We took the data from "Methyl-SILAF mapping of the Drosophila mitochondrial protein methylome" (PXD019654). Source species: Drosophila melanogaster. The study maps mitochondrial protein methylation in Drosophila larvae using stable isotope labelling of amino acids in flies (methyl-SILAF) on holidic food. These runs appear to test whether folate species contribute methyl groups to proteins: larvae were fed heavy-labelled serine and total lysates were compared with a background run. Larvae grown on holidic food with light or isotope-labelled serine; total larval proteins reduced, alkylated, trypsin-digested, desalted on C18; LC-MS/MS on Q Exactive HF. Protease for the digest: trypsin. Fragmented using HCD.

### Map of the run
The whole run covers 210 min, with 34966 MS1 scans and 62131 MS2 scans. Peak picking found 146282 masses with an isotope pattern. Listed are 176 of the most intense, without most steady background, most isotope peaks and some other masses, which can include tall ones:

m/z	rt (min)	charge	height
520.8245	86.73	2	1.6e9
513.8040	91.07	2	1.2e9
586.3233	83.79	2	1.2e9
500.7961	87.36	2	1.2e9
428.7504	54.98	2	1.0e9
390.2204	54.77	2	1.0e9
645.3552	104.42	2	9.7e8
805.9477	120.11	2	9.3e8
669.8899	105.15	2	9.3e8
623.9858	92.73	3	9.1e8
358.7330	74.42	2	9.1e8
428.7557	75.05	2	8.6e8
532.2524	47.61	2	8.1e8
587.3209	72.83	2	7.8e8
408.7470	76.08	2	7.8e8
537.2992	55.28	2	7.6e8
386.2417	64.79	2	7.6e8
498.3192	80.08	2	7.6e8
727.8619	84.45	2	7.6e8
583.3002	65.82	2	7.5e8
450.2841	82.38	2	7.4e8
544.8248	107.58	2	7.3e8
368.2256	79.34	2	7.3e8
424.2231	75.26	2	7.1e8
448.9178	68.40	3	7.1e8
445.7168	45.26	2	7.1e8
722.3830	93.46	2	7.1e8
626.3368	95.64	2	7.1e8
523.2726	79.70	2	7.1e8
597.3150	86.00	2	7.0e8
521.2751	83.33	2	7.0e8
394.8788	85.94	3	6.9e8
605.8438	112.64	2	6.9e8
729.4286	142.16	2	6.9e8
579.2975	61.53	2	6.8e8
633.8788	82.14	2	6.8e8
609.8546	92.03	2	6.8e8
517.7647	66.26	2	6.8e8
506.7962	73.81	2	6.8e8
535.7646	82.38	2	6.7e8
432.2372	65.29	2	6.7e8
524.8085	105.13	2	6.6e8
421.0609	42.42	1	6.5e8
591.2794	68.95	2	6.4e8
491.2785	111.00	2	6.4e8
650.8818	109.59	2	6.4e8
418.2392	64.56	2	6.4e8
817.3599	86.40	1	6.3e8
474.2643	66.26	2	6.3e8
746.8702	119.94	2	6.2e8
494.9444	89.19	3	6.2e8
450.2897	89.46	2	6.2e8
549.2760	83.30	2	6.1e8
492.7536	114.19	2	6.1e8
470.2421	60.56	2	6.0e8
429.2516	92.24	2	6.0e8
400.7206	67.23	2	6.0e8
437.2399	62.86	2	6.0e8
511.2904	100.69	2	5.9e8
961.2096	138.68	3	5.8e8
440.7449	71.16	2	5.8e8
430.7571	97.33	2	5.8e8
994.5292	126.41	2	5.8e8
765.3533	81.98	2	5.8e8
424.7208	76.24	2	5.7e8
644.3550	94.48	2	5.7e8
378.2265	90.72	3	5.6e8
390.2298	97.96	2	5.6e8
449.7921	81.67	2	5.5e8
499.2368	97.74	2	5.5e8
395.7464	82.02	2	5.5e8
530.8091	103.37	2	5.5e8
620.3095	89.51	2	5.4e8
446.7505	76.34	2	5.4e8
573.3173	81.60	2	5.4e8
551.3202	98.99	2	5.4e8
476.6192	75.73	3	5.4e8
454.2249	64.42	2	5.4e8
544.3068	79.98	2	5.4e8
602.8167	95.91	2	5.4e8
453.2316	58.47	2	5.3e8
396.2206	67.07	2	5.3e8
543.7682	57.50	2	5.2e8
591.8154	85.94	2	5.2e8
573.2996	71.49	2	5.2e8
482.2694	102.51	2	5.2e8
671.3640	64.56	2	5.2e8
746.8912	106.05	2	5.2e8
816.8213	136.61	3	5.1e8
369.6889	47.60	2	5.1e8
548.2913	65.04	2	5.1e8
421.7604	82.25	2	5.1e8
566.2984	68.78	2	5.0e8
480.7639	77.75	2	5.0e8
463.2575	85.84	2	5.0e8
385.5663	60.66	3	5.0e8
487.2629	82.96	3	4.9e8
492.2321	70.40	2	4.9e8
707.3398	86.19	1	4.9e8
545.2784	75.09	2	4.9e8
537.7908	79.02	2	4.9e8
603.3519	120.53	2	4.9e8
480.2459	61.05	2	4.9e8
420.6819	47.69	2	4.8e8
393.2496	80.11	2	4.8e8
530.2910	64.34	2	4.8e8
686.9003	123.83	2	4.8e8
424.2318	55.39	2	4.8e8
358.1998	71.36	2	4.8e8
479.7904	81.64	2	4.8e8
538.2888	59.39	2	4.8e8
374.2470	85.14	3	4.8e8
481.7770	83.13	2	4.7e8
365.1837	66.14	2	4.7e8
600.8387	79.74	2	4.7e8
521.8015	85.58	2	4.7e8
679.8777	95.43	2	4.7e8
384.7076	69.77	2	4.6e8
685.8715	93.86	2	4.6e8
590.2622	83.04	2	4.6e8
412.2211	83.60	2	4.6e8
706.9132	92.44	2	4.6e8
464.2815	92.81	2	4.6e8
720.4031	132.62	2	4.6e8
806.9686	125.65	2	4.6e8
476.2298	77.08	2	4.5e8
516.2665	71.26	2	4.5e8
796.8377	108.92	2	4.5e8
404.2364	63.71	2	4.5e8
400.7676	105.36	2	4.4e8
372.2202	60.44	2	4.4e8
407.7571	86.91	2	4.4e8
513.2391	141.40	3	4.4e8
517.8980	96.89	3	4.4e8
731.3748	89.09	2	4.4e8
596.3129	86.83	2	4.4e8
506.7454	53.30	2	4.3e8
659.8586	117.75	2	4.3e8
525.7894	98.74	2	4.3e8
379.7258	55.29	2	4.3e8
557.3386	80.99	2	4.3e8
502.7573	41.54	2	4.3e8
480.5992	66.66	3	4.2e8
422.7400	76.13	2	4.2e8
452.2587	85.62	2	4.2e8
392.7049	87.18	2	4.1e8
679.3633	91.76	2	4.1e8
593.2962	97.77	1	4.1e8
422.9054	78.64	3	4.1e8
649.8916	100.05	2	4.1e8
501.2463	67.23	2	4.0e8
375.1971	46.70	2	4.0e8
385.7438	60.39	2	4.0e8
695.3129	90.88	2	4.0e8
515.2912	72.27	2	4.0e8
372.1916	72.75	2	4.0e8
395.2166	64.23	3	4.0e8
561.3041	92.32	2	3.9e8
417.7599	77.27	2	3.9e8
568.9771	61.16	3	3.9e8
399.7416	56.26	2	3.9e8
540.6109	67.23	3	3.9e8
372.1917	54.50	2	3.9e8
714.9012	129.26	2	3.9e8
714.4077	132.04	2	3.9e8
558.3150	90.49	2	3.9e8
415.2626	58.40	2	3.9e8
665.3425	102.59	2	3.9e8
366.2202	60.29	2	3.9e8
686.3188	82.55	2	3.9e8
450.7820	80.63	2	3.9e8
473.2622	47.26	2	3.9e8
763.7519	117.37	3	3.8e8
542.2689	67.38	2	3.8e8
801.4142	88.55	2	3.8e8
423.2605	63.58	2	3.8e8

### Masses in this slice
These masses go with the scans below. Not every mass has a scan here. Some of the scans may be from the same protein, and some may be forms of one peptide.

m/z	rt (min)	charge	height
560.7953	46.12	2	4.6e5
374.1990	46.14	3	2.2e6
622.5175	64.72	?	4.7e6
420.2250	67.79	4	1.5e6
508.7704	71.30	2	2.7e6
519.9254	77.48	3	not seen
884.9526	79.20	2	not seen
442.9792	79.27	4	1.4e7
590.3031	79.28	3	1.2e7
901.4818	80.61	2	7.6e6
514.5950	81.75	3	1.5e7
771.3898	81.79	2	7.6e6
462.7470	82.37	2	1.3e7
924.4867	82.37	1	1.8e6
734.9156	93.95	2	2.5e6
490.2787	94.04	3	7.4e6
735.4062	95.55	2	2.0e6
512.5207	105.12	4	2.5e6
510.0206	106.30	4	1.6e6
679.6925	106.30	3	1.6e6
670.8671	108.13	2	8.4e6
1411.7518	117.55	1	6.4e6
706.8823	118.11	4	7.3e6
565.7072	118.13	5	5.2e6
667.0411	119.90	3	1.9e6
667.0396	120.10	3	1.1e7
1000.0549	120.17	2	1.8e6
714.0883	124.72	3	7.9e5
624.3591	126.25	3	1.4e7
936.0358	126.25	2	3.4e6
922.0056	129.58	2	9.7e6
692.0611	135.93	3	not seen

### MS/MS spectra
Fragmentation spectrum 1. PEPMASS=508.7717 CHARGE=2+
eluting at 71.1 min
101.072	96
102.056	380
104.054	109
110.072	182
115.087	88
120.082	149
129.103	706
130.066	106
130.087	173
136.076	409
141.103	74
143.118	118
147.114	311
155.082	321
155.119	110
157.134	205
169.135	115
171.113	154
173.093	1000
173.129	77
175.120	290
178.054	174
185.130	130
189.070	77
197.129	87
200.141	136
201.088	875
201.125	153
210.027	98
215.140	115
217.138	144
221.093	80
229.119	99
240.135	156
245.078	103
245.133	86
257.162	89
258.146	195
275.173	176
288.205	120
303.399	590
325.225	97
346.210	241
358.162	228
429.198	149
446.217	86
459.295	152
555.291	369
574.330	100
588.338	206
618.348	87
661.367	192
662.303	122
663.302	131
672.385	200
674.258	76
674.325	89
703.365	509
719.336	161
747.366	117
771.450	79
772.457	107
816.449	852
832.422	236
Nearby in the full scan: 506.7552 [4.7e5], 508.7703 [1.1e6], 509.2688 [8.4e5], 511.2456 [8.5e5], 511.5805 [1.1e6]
Peak identities: 101.072 imm. Q | 102.056 imm. E | 129.103 y(1)-H2O | 130.087 y(1)-NH3 | 147.114 y(1) | 173.093 a(2) | 201.088 b(2) | 257.162 y(2)-H2O | 258.146 y(2)-NH3 | 275.173 y(2) | 346.210 y(3) | 358.162 internal ELD | 429.198 b(4) | 459.295 y(4) | 588.338 y(5) | 703.365 y(6) | 816.449 y(7)
Suggested sequence: AELDELAQK (prob. 99%)
Source protein: NADH-cytochrome b5 reductase (Dmel\CG5946, X2JGK6)

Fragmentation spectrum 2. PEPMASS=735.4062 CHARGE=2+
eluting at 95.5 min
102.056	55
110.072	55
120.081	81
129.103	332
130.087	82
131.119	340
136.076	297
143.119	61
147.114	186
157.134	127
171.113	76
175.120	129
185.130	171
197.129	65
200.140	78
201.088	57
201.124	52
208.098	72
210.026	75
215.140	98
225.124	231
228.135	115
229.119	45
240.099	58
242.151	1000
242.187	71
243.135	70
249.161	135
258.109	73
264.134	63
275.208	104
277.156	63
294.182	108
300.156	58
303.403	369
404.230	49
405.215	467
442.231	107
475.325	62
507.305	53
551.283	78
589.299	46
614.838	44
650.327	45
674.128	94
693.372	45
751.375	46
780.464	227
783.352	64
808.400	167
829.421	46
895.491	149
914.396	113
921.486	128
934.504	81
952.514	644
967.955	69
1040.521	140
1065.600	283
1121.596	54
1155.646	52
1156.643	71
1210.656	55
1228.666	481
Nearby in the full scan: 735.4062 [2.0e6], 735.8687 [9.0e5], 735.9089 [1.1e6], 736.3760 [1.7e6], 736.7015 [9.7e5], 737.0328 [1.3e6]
Peak identities: 120.081 imm. F | 129.103 y(1)-H2O | 130.087 y(1)-NH3 | 136.076 imm. Y | 143.119 internal LG-CO | 147.114 y(1) | 171.113 internal LG | 201.124 internal SI | 225.124 b(2)-NH3 | 242.151 b(2) | 242.187 internal IK | 249.161 internal YL-CO | 275.208 y(2) | 277.156 internal YL | 405.215 b(3) | 475.325 y(4) | 614.838 y(11)^2 | 780.464 y(7) | 895.491 y(8) | 934.504 y(9)-H2O | 952.514 y(9) | 1065.600 y(10) | 1210.656 y(11)-H2O | 1228.666 y(11)
Suggested sequence: LQYLGN(deam)GTFSIKK (prob. 99%)
Source protein: NADH-cytochrome b5 reductase (Dmel\CG5946, X2JGK6)

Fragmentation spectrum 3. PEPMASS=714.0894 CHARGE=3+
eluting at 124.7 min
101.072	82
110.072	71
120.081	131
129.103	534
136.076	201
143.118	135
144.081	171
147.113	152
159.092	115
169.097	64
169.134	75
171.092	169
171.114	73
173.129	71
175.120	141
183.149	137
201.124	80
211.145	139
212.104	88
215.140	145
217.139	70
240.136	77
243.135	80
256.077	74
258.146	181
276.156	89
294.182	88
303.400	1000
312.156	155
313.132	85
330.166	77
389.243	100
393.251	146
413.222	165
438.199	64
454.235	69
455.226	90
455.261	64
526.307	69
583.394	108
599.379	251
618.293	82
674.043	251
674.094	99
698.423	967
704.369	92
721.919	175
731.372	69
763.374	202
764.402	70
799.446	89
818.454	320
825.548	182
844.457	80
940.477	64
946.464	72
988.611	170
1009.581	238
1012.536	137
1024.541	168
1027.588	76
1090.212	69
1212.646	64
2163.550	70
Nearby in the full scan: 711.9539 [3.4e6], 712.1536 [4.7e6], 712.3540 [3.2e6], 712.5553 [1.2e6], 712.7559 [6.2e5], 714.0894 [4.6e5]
Peak identities: 129.103 y(1)-H2O | 136.076 imm. Y | 147.113 y(1) | 258.146 y(2)-H2O | 276.156 y(2) | 312.156 internal VDP | 389.243 y(3) | 455.226 internal PNDK | 455.261 b(8)^2 | 583.394 b(5) | 599.379 y(5) | 618.293 internal PNDKY | 698.423 b(6) | 721.919 y(12)^2 | 731.372 internal PNDKYL | 825.548 y(7) | 988.611 y(8) | 1024.541 b(9)
Suggested sequence: LRTLVDPNDKYLLPLIEK (prob. 99%)
Source protein: NADH-cytochrome b5 reductase (Dmel\CG5946, X2JGK6)

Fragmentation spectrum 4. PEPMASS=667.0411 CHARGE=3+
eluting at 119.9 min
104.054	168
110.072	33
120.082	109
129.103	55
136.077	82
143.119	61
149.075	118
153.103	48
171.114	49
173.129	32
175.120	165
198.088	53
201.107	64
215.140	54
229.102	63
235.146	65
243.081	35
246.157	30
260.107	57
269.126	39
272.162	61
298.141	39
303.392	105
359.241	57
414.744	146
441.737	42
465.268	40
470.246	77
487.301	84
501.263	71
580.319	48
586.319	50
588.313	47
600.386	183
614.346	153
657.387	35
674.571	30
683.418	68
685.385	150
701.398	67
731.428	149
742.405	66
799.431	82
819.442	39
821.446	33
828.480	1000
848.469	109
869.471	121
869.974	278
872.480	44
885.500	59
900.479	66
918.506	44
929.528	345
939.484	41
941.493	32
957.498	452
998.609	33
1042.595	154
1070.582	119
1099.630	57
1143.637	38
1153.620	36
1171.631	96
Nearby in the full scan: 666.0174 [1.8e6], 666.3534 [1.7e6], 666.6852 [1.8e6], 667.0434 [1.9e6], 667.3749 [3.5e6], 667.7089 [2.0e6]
Peak identities: 104.054 imm. M | 143.119 internal GI-CO | 171.114 internal GI | 175.120 y(1) | 201.107 internal PM-CO | 215.140 internal IT | 229.102 internal PM | 246.157 y(2) | 272.162 internal TGI | 359.241 y(3) | 414.744 y(7)^2 | 441.737 b(9)-H2O^2 | 465.268 y(8)^2 | 470.246 b(10)-H2O^2 | 487.301 y(4) | 501.263 b(4) | 586.319 b(12)^2 | 600.386 y(5) | 614.346 b(5) | 657.387 a(6) | 685.385 b(6) | 731.428 y(6) | 742.405 b(7) | 799.431 b(8) | 828.480 y(7) | 872.480 a(9) | 900.479 b(9) | 929.528 y(8) | 939.484 b(10)-H2O | 957.498 b(10) | 1070.582 b(11) | 1099.630 y(10) | 1143.637 a(12) | 1153.620 b(12)-H2O | 1171.631 b(12)
Suggested sequence: RVNMIAGGTGITPMLQLAR (prob. 99%)
Source protein: NADH-cytochrome b5 reductase (Dmel\CG5946, X2JGK6)

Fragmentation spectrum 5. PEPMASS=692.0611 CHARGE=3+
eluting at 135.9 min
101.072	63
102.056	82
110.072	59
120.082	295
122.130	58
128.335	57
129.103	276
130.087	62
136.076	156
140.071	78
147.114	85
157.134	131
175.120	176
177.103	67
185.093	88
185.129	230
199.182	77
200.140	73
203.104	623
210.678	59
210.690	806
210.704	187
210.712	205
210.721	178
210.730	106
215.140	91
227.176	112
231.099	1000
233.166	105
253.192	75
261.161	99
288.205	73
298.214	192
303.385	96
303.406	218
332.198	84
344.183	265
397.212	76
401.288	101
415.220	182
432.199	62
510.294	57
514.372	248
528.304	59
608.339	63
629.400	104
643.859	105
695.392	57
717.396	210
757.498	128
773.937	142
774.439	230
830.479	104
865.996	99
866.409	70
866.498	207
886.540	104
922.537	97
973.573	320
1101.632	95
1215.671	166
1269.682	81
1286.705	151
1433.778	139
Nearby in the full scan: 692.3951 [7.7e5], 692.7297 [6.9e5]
Peak identities: 101.072 imm. Q | 102.056 imm. E | 120.082 imm. F | 157.134 internal LA-CO | 175.120 y(1) | 185.129 internal LA | 199.182 internal LL-CO | 203.104 a(2) | 227.176 internal LL | 231.099 b(2) | 233.166 internal LF-CO | 261.161 internal LF | 288.205 y(2) | 298.214 internal LAL | 332.198 internal LFA | 344.183 b(3) | 397.212 b(4)-H2O | 401.288 y(3) | 415.220 b(4) | 510.294 b(5)-H2O | 514.372 y(4) | 528.304 b(5) | 608.339 y(10)^2 | 629.400 y(5) | 643.859 y(11)^2 | 717.396 y(12)^2 | 757.498 y(6) | 773.937 y(13)^2 | 774.439 y(13)^2 isotope | 830.479 y(14)^2 | 865.996 y(15)^2 | 886.540 y(7) | 922.537 y(16)^2 | 973.573 y(8) | 1101.632 y(9) | 1215.671 y(10) | 1269.682 y(11)-NH3 | 1286.705 y(11) | 1433.778 y(12)
Suggested sequence: TELALLFANQSEKDILLR (prob. 99%)
Source protein: NADH-cytochrome b5 reductase (Dmel\CG5946, X2JGK6)

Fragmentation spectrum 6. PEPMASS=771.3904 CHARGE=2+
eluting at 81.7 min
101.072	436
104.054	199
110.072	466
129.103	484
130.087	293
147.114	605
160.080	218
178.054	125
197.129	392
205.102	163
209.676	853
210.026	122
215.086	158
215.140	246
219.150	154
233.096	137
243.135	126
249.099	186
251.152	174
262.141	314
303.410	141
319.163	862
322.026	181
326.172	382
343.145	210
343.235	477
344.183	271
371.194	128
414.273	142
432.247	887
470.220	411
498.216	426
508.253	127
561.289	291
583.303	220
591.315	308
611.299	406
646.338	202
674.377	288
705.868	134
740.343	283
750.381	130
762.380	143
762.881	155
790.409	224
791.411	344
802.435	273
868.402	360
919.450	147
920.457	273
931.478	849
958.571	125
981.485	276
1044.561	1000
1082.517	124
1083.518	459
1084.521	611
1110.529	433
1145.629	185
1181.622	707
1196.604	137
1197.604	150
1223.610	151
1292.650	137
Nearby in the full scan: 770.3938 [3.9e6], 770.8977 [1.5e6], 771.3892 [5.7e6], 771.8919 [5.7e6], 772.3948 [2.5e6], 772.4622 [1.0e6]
Peak identities: 101.072 imm. Q | 104.054 imm. M | 110.072 imm. H | 129.103 y(1)-H2O | 130.087 y(1)-NH3 | 147.114 y(1) | 205.102 a(2) | 215.086 b(2)-H2O | 233.096 b(2) | 243.135 internal LE | 251.152 internal HL | 262.141 y(2) | 319.163 y(3) | 343.145 b(3)-H2O | 371.194 internal LEQ | 432.247 y(4) | 470.220 a(4) | 498.216 b(4) | 508.253 internal QHLE | 561.289 y(5) | 583.303 a(5) | 591.315 y(10)^2 | 611.299 b(5) | 646.338 y(11)-H2O^2 | 674.377 y(6) | 705.868 y(12)^2 | 740.343 b(6) | 762.380 precursor-H2O^2 | 762.881 precursor-NH3^2 | 802.435 y(7) | 868.402 b(7) | 931.478 y(8) | 981.485 b(8) | 1044.561 y(9) | 1110.529 b(9) | 1181.622 y(10) | 1223.610 b(10) | 1292.650 y(11)-NH3
Suggested sequence: MTQHLEQLELGDK (prob. 99%)
Source protein: NADH-cytochrome b5 reductase (Dmel\CG5946, X2JGK6)
Another precursor seems to contribute: ITEIYEGTSEIQR/2 at m/z 769.89, with 215.140 b(2) | 344.183 b(3) | 790.409 y(7) | 919.450 y(8) | 1082.517 y(9)

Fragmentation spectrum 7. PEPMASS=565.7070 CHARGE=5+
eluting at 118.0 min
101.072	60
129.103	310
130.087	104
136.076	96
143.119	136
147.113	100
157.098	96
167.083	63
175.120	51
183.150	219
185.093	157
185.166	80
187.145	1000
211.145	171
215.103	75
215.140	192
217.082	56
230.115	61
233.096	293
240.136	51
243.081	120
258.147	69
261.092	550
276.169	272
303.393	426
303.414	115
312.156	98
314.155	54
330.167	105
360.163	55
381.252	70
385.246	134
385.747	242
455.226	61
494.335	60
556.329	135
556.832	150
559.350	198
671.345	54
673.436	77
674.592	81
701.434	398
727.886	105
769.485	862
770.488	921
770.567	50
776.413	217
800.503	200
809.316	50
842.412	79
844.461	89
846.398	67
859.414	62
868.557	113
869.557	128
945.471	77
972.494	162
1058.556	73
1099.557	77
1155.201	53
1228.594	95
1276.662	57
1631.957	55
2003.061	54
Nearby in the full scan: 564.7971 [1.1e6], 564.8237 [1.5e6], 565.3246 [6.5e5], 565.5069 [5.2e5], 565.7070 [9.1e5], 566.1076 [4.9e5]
Peak identities: 136.076 imm. Y | 175.120 y(1) | 187.145 a(2) | 215.140 b(2) | 276.169 y(2) | 312.156 internal VDP | 455.226 internal PNDK | 671.345 y(11)^2 | 727.886 y(12)^2 | 776.413 y(13)^2 | 842.412 y(7) | 1099.557 y(9) | 1228.594 y(10)
Suggested sequence: TLVDPNDKYLLPLIEKENLSHDTR via the M+1 peak (prob. 85%)
Source protein: NADH-cytochrome b5 reductase (Dmel\CG5946, X2JGK6)

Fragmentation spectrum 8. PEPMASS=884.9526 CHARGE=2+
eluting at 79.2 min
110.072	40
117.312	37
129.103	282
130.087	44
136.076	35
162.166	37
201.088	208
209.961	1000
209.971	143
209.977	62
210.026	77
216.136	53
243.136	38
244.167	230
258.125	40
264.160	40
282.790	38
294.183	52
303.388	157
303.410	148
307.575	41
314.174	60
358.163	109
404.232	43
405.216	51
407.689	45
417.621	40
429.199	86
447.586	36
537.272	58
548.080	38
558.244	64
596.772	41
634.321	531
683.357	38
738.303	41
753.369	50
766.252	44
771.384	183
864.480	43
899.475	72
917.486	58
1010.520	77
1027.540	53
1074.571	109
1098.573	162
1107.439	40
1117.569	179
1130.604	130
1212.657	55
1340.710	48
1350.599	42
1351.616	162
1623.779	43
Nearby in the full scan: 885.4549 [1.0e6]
Relative to scan 1, the neutral mass is about 752.36 Da heavier. The peaks in common include scan 1's b(2) and b(4). Shifted by that mass: that scan's y(1) to 899.475 (y(7) here), y(2) to 1027.540 (y(8) here), y(3) to 1098.573 (y(9) here), y(5) to 1340.710 (y(11) here).
Peak identities: 110.072 imm. H | 129.103 y(1)-H2O | 130.087 y(1)-NH3 | 201.088 b(2) | 294.183 y(2) | 314.174 b(3) | 358.163 internal ELD | 404.232 y(3)-H2O | 405.216 y(3)-NH3 | 429.199 b(4) | 537.272 y(4) | 558.244 b(5) | 634.321 y(5) | 753.369 y(6)-H2O | 771.384 y(6) | 899.475 y(7) | 1010.520 y(8)-NH3 | 1027.540 y(8) | 1098.573 y(9) | 1117.569 b(10)-H2O | 1340.710 y(11)
Suggested sequence: AELDELAQKHPDQFK (prob. 99%)
Source protein: NADH-cytochrome b5 reductase (Dmel\CG5946, X2JGK6)

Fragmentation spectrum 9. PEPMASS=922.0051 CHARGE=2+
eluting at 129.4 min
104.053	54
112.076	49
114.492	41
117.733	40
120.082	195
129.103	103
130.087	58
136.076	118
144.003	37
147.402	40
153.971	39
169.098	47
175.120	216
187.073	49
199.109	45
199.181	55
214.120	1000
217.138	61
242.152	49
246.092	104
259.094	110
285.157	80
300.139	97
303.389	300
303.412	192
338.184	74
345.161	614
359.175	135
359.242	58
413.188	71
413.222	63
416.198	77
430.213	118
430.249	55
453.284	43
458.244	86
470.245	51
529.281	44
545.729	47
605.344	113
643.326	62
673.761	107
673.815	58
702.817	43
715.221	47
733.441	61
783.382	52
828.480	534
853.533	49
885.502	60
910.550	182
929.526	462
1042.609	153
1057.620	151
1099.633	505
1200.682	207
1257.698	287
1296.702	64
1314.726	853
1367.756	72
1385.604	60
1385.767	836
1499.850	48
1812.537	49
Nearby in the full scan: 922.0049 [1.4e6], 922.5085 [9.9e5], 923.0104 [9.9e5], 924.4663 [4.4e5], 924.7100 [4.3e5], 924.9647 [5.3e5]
Against scan 4, this peptide measures about 156.11 Da lighter. The peaks in common include that scan's y(1), y(3), y(7), y(8) and y(10). Shifted by that mass: that scan's b(4) to 345.161 (b(3) here), b(5) to 458.244 (b(4) here), b(6) to 529.281 (b(5) here), b(8) to 643.326 (b(7) here).
Peak identities: 104.053 imm. M | 175.120 y(1) | 199.109 internal TP | 214.120 b(2) | 242.152 internal LQ | 246.092 internal NM | 345.161 b(3) | 359.175 internal NMI | 359.242 y(3) | 430.213 internal NMIA | 430.249 a(4) | 458.244 b(4) | 470.245 internal PMLQ | 529.281 b(5) | 643.326 b(7) | 783.382 b(9)-H2O | 828.480 y(7) | 929.526 y(8) | 1042.609 y(9) | 1099.633 y(10) | 1200.682 y(11) | 1257.698 y(12) | 1314.726 y(13) | 1367.756 y(14)-H2O | 1385.767 y(14)
Suggested sequence: VNMIAGGTGITPMLQLAR (prob. 99%)
Source protein: NADH-cytochrome b5 reductase (Dmel\CG5946, X2JGK6)

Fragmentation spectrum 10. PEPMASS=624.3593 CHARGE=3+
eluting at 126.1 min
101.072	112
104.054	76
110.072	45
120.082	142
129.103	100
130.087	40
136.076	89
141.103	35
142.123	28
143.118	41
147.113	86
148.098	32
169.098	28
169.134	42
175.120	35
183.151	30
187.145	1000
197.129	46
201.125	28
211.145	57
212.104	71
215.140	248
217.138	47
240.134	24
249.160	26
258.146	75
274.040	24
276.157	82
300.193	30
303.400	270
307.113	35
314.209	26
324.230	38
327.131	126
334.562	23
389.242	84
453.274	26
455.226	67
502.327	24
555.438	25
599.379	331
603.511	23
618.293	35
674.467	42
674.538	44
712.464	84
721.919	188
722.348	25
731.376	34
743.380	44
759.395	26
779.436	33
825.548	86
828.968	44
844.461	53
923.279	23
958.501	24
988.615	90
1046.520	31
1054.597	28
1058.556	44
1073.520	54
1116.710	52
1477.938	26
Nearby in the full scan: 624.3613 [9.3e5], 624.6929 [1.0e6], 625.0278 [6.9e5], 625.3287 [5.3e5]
Relative to scan 3, the neutral mass is about 269.19 Da lighter. Recurring here: scan 3's y(1), y(2), y(3), y(5), y(7), y(8) and y(12)^2. Shifted by that mass: that scan's b(5) to 314.209 (b(3) here).
Peak identities: 129.103 y(1)-H2O | 130.087 y(1)-NH3 | 136.076 imm. Y | 147.113 y(1) | 183.151 internal LP-CO | 187.145 a(2) | 197.129 b(2)-H2O | 211.145 internal LP | 212.104 internal PN | 215.140 b(2) | 258.146 y(2)-H2O | 276.157 y(2) | 300.193 y(5)^2 | 314.209 b(3) | 324.230 internal LLP | 327.131 internal DPN | 389.242 y(3) | 453.274 internal PLIE | 455.226 internal PNDK | 502.327 y(4) | 599.379 y(5) | 618.293 internal PNDKY | 712.464 y(6) | 721.919 y(12)^2 | 731.376 internal PNDKYL | 779.436 y(13)^2 | 825.548 y(7) | 828.968 y(14)^2 | 988.615 y(8) | 1046.520 b(9) | 1116.710 y(9)
Suggested sequence: TLVDPNDKYLLPLIEK (prob. 99%)
Source protein: NADH-cytochrome b5 reductase (Dmel\CG5946, X2JGK6)

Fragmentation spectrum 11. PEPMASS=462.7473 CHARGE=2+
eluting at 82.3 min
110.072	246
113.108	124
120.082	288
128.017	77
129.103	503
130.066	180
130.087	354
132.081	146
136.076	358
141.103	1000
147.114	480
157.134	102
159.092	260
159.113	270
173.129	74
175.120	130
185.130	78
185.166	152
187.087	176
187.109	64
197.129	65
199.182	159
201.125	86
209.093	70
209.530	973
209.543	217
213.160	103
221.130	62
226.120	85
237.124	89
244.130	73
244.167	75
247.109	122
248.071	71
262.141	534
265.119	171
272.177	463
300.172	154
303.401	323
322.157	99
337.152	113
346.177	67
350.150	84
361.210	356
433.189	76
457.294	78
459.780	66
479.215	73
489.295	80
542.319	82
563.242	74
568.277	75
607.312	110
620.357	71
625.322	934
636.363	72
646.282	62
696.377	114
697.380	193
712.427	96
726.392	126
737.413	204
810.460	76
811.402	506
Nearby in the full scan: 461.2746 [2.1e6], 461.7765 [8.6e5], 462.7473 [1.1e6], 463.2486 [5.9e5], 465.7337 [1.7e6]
Peak identities: 129.103 y(1)-H2O | 130.087 y(1)-NH3 | 136.076 imm. Y | 147.114 y(1) | 159.092 imm. W | 244.130 y(2)-H2O | 262.141 y(2) | 272.177 a(2) | 300.172 b(2) | 361.210 y(3) | 479.215 internal YTVD | 607.312 y(5)-H2O | 625.322 y(5) | 811.402 y(6)
Suggested sequence: IWYTVDK (prob. 95%)
Source protein: NADH-cytochrome b5 reductase (Dmel\CG5946, X2JGK6)

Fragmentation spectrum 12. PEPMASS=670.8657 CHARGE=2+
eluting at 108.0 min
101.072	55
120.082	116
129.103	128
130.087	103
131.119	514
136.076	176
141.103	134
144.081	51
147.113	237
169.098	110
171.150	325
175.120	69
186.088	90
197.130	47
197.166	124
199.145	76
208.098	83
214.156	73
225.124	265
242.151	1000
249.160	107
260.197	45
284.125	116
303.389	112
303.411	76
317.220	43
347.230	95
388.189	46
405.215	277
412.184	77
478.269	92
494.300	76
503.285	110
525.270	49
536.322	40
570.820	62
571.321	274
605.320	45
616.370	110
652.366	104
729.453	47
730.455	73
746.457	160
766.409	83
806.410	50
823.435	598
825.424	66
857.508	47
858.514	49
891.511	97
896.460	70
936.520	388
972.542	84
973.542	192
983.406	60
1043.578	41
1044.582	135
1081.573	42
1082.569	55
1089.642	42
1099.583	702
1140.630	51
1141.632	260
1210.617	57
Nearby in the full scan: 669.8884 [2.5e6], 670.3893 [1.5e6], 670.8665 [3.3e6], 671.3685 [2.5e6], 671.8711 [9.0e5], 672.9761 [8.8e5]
Compared with scan 2, this peptide measures about 129.08 Da lighter. The peaks in common include that scan's b(2), b(3) and y(1). Shifted by that mass: that scan's y(8) to 766.409 (y(7) here), y(9) to 823.435 (y(8) here), y(10) to 936.520 (y(9) here), y(11) to 1099.583 (y(10) here).
Peak identities: 101.072 imm. Q | 120.082 imm. F | 129.103 y(1)-H2O | 130.087 y(1)-NH3 | 136.076 imm. Y | 147.113 y(1) | 214.156 a(2) | 225.124 b(2)-NH3 | 242.151 b(2) | 260.197 y(2) | 347.230 y(3) | 388.189 b(3)-NH3 | 405.215 b(3) | 494.300 y(4) | 605.320 y(11)-H2O^2 | 652.366 y(6) | 766.409 y(7) | 806.410 y(8)-NH3 | 823.435 y(8) | 936.520 y(9) | 1081.573 y(10)-H2O | 1082.569 y(10)-H2O isotope | 1099.583 y(10) | 1210.617 y(11)-NH3
Suggested sequence: LQYLGNGTFSIK (prob. 99%)
Source protein: NADH-cytochrome b5 reductase (Dmel\CG5946, X2JGK6)

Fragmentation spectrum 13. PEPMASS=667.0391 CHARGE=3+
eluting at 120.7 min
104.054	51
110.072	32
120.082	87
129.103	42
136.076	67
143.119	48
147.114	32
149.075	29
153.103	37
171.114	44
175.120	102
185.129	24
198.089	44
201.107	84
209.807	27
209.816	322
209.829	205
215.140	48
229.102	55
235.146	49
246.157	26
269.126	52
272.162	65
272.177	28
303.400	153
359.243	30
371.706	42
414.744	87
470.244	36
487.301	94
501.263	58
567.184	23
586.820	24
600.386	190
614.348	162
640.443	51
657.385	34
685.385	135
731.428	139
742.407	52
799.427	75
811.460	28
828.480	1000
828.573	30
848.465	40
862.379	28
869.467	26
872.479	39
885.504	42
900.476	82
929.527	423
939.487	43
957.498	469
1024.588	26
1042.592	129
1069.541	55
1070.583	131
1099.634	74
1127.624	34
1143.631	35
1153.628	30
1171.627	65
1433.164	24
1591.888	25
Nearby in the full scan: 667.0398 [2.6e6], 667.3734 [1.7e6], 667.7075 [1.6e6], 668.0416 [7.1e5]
Same precursor as scan 4. Recurring here: scan 4's y(3), y(4), y(5), y(6), y(7), y(7)^2, y(8) and y(10).
Peak identities: 104.054 imm. M | 143.119 internal GI-CO | 171.114 internal GI | 175.120 y(1) | 185.129 internal IA | 201.107 internal PM-CO | 215.140 internal IT | 229.102 internal PM | 246.157 y(2) | 272.162 internal TGI | 359.243 y(3) | 371.706 b(7)^2 | 414.744 y(7)^2 | 470.244 b(10)-H2O^2 | 487.301 y(4) | 501.263 b(4) | 600.386 y(5) | 614.348 b(5) | 657.385 a(6) | 685.385 b(6) | 731.428 y(6) | 742.407 b(7) | 799.427 b(8) | 811.460 y(7)-NH3 | 828.480 y(7) | 872.479 a(9) | 900.476 b(9) | 929.527 y(8) | 939.487 b(10)-H2O | 957.498 b(10) | 1042.592 a(11) | 1070.583 b(11) | 1099.634 y(10) | 1143.631 a(12) | 1153.628 b(12)-H2O | 1171.627 b(12)
Suggested sequence: RVNMIAGGTGITPMLQLAR (prob. 99%)
Source protein: NADH-cytochrome b5 reductase (Dmel\CG5946, X2JGK6)

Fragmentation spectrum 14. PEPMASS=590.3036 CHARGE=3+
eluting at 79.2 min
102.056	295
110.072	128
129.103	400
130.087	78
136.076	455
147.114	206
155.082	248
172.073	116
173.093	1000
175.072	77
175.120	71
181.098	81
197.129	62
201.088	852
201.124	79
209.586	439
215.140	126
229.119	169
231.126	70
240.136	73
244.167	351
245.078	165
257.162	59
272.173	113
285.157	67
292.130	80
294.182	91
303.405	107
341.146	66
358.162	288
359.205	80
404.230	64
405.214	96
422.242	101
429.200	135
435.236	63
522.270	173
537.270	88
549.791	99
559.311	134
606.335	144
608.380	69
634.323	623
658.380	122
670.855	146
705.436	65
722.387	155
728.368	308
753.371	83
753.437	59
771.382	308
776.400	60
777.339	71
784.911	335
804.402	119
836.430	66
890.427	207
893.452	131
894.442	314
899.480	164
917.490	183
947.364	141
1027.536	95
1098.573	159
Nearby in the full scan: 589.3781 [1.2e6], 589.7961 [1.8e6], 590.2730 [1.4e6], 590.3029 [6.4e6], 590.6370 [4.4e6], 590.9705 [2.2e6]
The same neutral mass as scan 8, at another charge and at about the same time. The peaks in common include that scan's b(4), y(2), y(4), y(5), y(6), y(7), y(8) and y(9).
Peak identities: 102.056 imm. E | 110.072 imm. H | 129.103 y(1)-H2O | 130.087 y(1)-NH3 | 147.114 y(1) | 173.093 a(2) | 201.088 b(2) | 201.124 internal LD-CO | 229.119 internal LD | 245.078 internal DE | 257.162 internal QK | 294.182 y(2) | 341.146 internal PDQ | 358.162 internal ELD | 404.230 y(3)-H2O | 405.214 y(3)-NH3 | 422.242 y(3) | 429.200 b(4) | 537.270 y(4) | 549.791 y(9)^2 | 606.335 y(10)^2 | 634.323 y(5) | 670.855 y(11)^2 | 728.368 y(12)^2 | 753.371 y(6)-H2O | 771.382 y(6) | 776.400 y(13)-NH3^2 | 784.911 y(13)^2 | 899.480 y(7) | 1027.536 y(8) | 1098.573 y(9)
Suggested sequence: AELDELAQKHPDQFK (prob. 99%)
Source protein: NADH-cytochrome b5 reductase (Dmel\CG5946, X2JGK6)

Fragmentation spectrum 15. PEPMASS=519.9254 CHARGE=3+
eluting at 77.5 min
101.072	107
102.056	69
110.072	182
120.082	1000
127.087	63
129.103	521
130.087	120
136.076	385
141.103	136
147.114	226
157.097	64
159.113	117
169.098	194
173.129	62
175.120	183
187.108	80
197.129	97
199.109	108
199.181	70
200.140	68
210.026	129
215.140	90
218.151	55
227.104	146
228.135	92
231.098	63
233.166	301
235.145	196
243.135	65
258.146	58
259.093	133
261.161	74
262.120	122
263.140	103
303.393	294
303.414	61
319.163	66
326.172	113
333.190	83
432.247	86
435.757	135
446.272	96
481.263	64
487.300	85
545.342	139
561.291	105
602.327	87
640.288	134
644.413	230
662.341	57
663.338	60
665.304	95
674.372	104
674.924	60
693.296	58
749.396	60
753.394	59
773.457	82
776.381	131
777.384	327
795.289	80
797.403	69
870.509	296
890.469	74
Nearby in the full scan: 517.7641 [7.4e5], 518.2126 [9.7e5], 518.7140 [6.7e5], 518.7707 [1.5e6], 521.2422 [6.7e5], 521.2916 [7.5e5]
Compared with scan 6, the neutral mass is about 15.99 Da heavier. Shared peaks include scan 6's y(1), y(3), y(4), y(5) and y(6).
Peak identities: 101.072 imm. Q | 102.056 imm. E | 110.072 imm. H | 129.103 y(1)-H2O | 130.087 y(1)-NH3 | 147.114 y(1) | 319.163 y(3) | 432.247 y(4) | 561.291 y(5) | 674.372 y(6)
Suggested sequence: M(ox)TQHLEQLELGDK (prob. 85%)
Source protein: NADH-cytochrome b5 reductase (Dmel\CG5946, X2JGK6)

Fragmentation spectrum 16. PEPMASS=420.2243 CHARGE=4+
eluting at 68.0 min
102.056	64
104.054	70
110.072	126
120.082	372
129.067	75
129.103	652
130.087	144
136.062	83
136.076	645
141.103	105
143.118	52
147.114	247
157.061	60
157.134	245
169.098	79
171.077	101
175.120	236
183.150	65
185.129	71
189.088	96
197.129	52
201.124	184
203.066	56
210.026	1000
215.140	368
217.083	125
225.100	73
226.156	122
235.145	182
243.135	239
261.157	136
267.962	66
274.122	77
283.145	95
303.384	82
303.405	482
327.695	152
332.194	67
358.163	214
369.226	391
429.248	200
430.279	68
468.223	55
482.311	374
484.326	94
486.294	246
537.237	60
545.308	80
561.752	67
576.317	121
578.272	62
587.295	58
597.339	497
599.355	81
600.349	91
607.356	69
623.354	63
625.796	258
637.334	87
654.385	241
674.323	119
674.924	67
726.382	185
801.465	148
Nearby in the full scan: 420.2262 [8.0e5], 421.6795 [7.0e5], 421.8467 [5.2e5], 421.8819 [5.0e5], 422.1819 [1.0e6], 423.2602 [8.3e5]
Peak identities: 110.072 imm. H | 120.082 imm. F | 129.103 y(1)-H2O | 130.087 y(1)-NH3 | 136.076 imm. Y | 147.114 y(1) | 235.145 a(2) | 261.157 y(3) | 332.194 y(4) | 429.248 y(5) | 468.223 internal KDSH | 576.317 y(6) | 801.465 y(8)
Suggested sequence: VYFKDSHPKFPAGGK (prob. 90%)
Source protein: NADH-cytochrome b5 reductase (Dmel\CG5946, X2JGK6)

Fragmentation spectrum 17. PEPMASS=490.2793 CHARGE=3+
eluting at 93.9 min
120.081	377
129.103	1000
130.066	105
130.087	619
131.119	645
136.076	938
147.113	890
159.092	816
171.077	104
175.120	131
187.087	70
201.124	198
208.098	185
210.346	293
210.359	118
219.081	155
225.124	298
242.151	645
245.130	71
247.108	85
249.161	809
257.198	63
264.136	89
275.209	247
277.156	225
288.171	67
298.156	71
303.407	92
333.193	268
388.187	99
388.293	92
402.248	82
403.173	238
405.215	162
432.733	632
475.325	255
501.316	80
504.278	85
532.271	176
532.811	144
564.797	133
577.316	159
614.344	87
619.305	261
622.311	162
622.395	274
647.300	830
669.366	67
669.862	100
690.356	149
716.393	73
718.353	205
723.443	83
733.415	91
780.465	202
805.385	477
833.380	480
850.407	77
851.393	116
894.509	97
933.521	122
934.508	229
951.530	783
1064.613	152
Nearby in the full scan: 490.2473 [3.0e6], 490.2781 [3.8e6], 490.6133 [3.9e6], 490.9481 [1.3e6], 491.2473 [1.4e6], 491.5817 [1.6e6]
Compared with scan 2, the neutral mass is about 0.98 Da lighter. Recurring here: scan 2's b(2), b(3), y(1), y(2), y(4) and y(7). Moved by the same mass, divided by the ion's charge: scan 2's y(8) to 894.509, y(9) to 951.530, y(10) to 1064.613, y(11)^2 to 614.344.
Peak identities: 120.081 imm. F | 129.103 y(1)-H2O | 130.087 y(1)-NH3 | 136.076 imm. Y | 147.113 y(1) | 201.124 internal SI | 225.124 b(2)-NH3 | 242.151 b(2) | 249.161 internal YL-CO | 257.198 y(2)-H2O | 275.209 y(2) | 277.156 internal YL | 388.187 b(3)-NH3 | 388.293 y(3) | 405.215 b(3) | 475.325 y(4) | 532.811 y(10)^2 | 614.344 y(11)^2 | 622.395 y(5) | 669.366 y(12)-H2O^2 | 669.862 y(12)-NH3^2 | 723.443 y(6) | 780.465 y(7) | 894.509 y(8) | 933.521 y(9)-H2O | 934.508 y(9)-NH3 | 951.530 y(9) | 1064.613 y(10)
Suggested sequence: LQYLGNGTFSIKK (prob. 99%)
Source protein: NADH-cytochrome b5 reductase (Dmel\CG5946, X2JGK6)

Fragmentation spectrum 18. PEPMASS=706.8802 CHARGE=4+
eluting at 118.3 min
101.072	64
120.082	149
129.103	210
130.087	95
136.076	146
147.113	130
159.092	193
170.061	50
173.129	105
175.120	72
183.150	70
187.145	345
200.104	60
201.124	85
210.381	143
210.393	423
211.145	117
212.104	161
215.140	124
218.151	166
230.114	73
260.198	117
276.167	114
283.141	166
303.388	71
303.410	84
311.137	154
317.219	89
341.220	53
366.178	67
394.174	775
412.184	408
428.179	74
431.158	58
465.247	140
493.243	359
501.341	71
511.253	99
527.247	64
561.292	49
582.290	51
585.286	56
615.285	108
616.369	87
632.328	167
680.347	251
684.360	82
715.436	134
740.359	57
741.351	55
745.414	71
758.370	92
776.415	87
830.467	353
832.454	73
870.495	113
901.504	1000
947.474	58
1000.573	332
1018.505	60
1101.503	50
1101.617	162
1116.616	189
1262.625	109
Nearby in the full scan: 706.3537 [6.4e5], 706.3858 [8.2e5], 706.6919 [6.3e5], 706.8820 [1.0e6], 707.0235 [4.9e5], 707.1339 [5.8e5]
Peak identities: 136.076 imm. Y | 175.120 y(1) | 187.145 a(2) | 215.140 b(2) | 276.167 y(2) | 615.285 y(5) | 776.415 y(13)^2
Suggested sequence: TLVDPNDKYLLPLIEKENLSHDTR via the M+1 peak (prob. 45%) or TLVDPN(deam)DKYLLPLIEKENLSHDTR (prob. 10%)
Source protein: NADH-cytochrome b5 reductase (Dmel\CG5946, X2JGK6), if the peptide is right

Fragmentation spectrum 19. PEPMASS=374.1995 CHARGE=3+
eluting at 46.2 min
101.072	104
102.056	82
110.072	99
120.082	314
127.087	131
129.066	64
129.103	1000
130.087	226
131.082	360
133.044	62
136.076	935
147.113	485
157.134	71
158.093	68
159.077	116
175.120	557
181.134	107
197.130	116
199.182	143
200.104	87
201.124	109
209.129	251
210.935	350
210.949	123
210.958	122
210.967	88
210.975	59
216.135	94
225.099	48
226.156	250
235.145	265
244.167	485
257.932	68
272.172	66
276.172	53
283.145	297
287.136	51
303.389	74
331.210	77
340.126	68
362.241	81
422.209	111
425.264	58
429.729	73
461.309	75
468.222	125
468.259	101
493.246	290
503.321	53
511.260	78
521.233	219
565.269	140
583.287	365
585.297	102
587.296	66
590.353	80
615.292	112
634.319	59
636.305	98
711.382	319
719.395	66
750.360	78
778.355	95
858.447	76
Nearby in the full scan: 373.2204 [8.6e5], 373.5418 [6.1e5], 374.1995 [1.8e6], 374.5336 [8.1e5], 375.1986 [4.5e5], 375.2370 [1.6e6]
Peak identities: 110.072 imm. H | 120.082 imm. F | 129.103 y(1)-H2O | 130.087 y(1)-NH3 | 136.076 imm. Y | 147.113 y(1) | 226.156 y(2)-H2O | 235.145 a(2) | 244.167 y(2) | 340.126 internal DSH | 429.729 y(7)^2 | 468.222 internal KDSH | 468.259 y(4) | 511.260 y(8)^2 | 583.287 y(5) | 636.305 b(5)-NH3 | 711.382 y(6) | 858.447 y(7)
Suggested sequence: VYFKDSHPK (prob. 99%)
Source protein: NADH-cytochrome b5 reductase (Dmel\CG5946, X2JGK6)

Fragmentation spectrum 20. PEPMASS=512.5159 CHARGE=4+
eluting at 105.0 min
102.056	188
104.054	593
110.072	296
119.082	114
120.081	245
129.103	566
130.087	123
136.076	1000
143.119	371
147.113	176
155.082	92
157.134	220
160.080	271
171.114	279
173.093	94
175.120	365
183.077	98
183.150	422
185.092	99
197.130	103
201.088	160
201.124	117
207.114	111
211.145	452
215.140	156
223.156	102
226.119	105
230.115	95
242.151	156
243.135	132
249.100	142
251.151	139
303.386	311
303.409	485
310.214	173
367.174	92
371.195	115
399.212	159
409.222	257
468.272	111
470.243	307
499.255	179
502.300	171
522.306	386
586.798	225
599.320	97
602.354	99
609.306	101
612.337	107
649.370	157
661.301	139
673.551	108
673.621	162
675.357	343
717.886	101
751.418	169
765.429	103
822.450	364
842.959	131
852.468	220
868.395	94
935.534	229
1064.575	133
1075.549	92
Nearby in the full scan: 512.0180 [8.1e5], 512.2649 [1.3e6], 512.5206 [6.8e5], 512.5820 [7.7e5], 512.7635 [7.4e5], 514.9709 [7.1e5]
Peak identities: 102.056 imm. E | 104.054 imm. M | 110.072 imm. H | 120.081 imm. F | 175.120 y(1) | 371.195 internal LEQ | 409.222 y(3) | 468.272 y(8)^2 | 522.306 y(4) | 717.886 y(12)^2 | 765.429 y(6) | 822.450 y(7) | 842.959 y(14)^2 | 935.534 y(8) | 1064.575 y(9)
Suggested sequence: MTQ(deam)HLEQLELGDKISFR via the M+1 peak (prob. 50%) or MTQHLEQLELGDKISFR via the M+2 peak (prob. 35%)
Source protein: NADH-cytochrome b5 reductase (Dmel\CG5946, X2JGK6)

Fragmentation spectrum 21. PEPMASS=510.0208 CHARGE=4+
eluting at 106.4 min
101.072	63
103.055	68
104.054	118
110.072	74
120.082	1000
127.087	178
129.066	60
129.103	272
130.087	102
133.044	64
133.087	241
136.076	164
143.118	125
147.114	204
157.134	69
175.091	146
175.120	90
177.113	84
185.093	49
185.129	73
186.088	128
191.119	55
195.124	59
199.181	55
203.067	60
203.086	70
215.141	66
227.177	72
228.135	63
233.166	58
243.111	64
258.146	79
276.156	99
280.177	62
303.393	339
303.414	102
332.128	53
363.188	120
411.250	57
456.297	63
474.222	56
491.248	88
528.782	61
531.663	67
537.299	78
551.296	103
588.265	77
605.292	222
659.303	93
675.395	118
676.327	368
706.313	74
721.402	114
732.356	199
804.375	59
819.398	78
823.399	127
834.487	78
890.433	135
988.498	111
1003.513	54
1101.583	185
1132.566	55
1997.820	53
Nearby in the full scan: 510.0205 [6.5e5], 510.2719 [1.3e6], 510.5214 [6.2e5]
Peak identities: 101.072 imm. Q | 120.082 imm. F | 129.103 y(1)-H2O | 130.087 y(1)-NH3 | 147.114 y(1) | 157.134 internal LA-CO | 185.129 internal LA | 186.088 internal AN | 199.181 internal LL-CO | 203.067 b(2) | 227.177 internal LL | 243.111 internal NQ | 258.146 y(2)-H2O | 276.156 y(2) | 363.188 y(3) | 474.222 y(4)-NH3 | 491.248 y(4) | 551.296 b(10)^2 | 588.265 y(5)-NH3 | 605.292 y(5) | 659.303 y(6)-NH3 | 676.327 y(6) | 804.375 b(7) | 823.399 y(7) | 988.498 b(9) | 1101.583 b(10)
Suggested sequence: SDKDKTELALLFANQSEK (prob. 99%)
Source protein: NADH-cytochrome b5 reductase (Dmel\CG5946, X2JGK6)

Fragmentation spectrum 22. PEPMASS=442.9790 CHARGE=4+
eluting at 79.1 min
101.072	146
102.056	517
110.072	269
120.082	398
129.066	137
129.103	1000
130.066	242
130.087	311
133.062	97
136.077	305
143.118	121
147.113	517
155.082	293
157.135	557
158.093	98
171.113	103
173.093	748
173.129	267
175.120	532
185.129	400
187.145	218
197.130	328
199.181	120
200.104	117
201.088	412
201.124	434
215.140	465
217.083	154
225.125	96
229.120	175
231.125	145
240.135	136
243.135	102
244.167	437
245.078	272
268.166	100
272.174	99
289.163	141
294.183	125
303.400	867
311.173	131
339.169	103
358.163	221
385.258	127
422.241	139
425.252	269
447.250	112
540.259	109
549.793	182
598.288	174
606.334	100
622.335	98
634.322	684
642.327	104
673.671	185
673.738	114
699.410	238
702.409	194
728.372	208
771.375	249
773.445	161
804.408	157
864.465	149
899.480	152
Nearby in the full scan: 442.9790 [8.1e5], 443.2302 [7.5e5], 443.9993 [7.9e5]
Same neutral mass as scan 14, at another charge and at about the same time. The peaks in common include that scan's y(2), y(3), y(5), y(6), y(7), y(9)^2, y(10)^2 and y(12)^2.
Peak identities: 101.072 imm. Q | 102.056 imm. E | 110.072 imm. H | 120.082 imm. F | 129.103 y(1)-H2O | 130.087 y(1)-NH3 | 147.113 y(1) | 173.093 a(2) | 201.088 b(2) | 294.183 y(2) | 358.163 internal ELD | 422.241 y(3) | 549.793 y(9)^2 | 606.334 y(10)^2 | 634.322 y(5) | 728.372 y(12)^2 | 771.375 y(6) | 899.480 y(7)
Suggested sequence: AELDELAQKHPDQFK (prob. 99%)
Source protein: NADH-cytochrome b5 reductase (Dmel\CG5946, X2JGK6)

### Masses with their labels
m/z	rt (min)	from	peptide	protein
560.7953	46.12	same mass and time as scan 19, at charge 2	VYFKDSHPK	NADH-cytochrome b5 reductase (X2JGK6)
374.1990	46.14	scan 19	VYFKDSHPK	NADH-cytochrome b5 reductase (X2JGK6)
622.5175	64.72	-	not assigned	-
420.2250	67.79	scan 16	VYFKDSHPKFPAGGK	NADH-cytochrome b5 reductase (X2JGK6)
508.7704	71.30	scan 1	AELDELAQK	NADH-cytochrome b5 reductase (X2JGK6)
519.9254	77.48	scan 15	M(ox)TQHLEQLELGDK	NADH-cytochrome b5 reductase (X2JGK6)
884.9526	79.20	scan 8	AELDELAQKHPDQFK	NADH-cytochrome b5 reductase (X2JGK6)
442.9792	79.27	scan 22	AELDELAQKHPDQFK	NADH-cytochrome b5 reductase (X2JGK6)
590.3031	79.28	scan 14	AELDELAQKHPDQFK	NADH-cytochrome b5 reductase (X2JGK6)
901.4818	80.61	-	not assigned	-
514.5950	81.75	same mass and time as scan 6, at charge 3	MTQHLEQLELGDK	NADH-cytochrome b5 reductase (X2JGK6)
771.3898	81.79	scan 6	MTQHLEQLELGDK	NADH-cytochrome b5 reductase (X2JGK6)
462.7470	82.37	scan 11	IWYTVDK	NADH-cytochrome b5 reductase (X2JGK6)
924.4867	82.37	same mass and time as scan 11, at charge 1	IWYTVDK	NADH-cytochrome b5 reductase (X2JGK6)
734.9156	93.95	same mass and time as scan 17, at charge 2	LQYLGNGTFSIKK	NADH-cytochrome b5 reductase (X2JGK6)
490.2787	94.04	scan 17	LQYLGNGTFSIKK	NADH-cytochrome b5 reductase (X2JGK6)
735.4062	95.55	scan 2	LQYLGN(deam)GTFSIKK	NADH-cytochrome b5 reductase (X2JGK6)
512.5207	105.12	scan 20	MTQ(deam)HLEQLELGDKISFR via the M+1 peak (uncertain)	NADH-cytochrome b5 reductase (X2JGK6)
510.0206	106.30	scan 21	SDKDKTELALLFANQSEK	NADH-cytochrome b5 reductase (X2JGK6)
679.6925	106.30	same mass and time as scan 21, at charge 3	SDKDKTELALLFANQSEK	NADH-cytochrome b5 reductase (X2JGK6)
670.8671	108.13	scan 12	LQYLGNGTFSIK	NADH-cytochrome b5 reductase (X2JGK6)
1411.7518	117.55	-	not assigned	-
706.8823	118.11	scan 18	TLVDPNDKYLLPLIEKENLSHDTR via the M+1 peak (only a guess)	NADH-cytochrome b5 reductase (X2JGK6), if the peptide is right
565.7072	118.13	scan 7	TLVDPNDKYLLPLIEKENLSHDTR via the M+1 peak	NADH-cytochrome b5 reductase (X2JGK6)
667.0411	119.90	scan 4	RVNMIAGGTGITPMLQLAR	NADH-cytochrome b5 reductase (X2JGK6)
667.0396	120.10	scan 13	RVNMIAGGTGITPMLQLAR	NADH-cytochrome b5 reductase (X2JGK6)
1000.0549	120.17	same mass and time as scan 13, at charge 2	RVNMIAGGTGITPMLQLAR	NADH-cytochrome b5 reductase (X2JGK6)
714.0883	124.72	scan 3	LRTLVDPNDKYLLPLIEK	NADH-cytochrome b5 reductase (X2JGK6)
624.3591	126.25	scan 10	TLVDPNDKYLLPLIEK	NADH-cytochrome b5 reductase (X2JGK6)
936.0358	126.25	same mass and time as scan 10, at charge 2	TLVDPNDKYLLPLIEK	NADH-cytochrome b5 reductase (X2JGK6)
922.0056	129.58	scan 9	VNMIAGGTGITPMLQLAR	NADH-cytochrome b5 reductase (X2JGK6)
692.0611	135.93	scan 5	TELALLFANQSEKDILLR	NADH-cytochrome b5 reductase (X2JGK6)

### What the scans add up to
- Scans 1, 2, 3, 4, 5, 6, 7, 8, 9, 10, 11, 12, 13, 14, 15, 16, 17, 19, 20, 21 and 22: 16 peptides of NADH-cytochrome b5 reductase (Dmel\CG5946, X2JGK6). These scans cover residues 47-72, 126-157, 163-175, 188-206 and 212-256 of its 330 residues. Scan 18 may belong here too.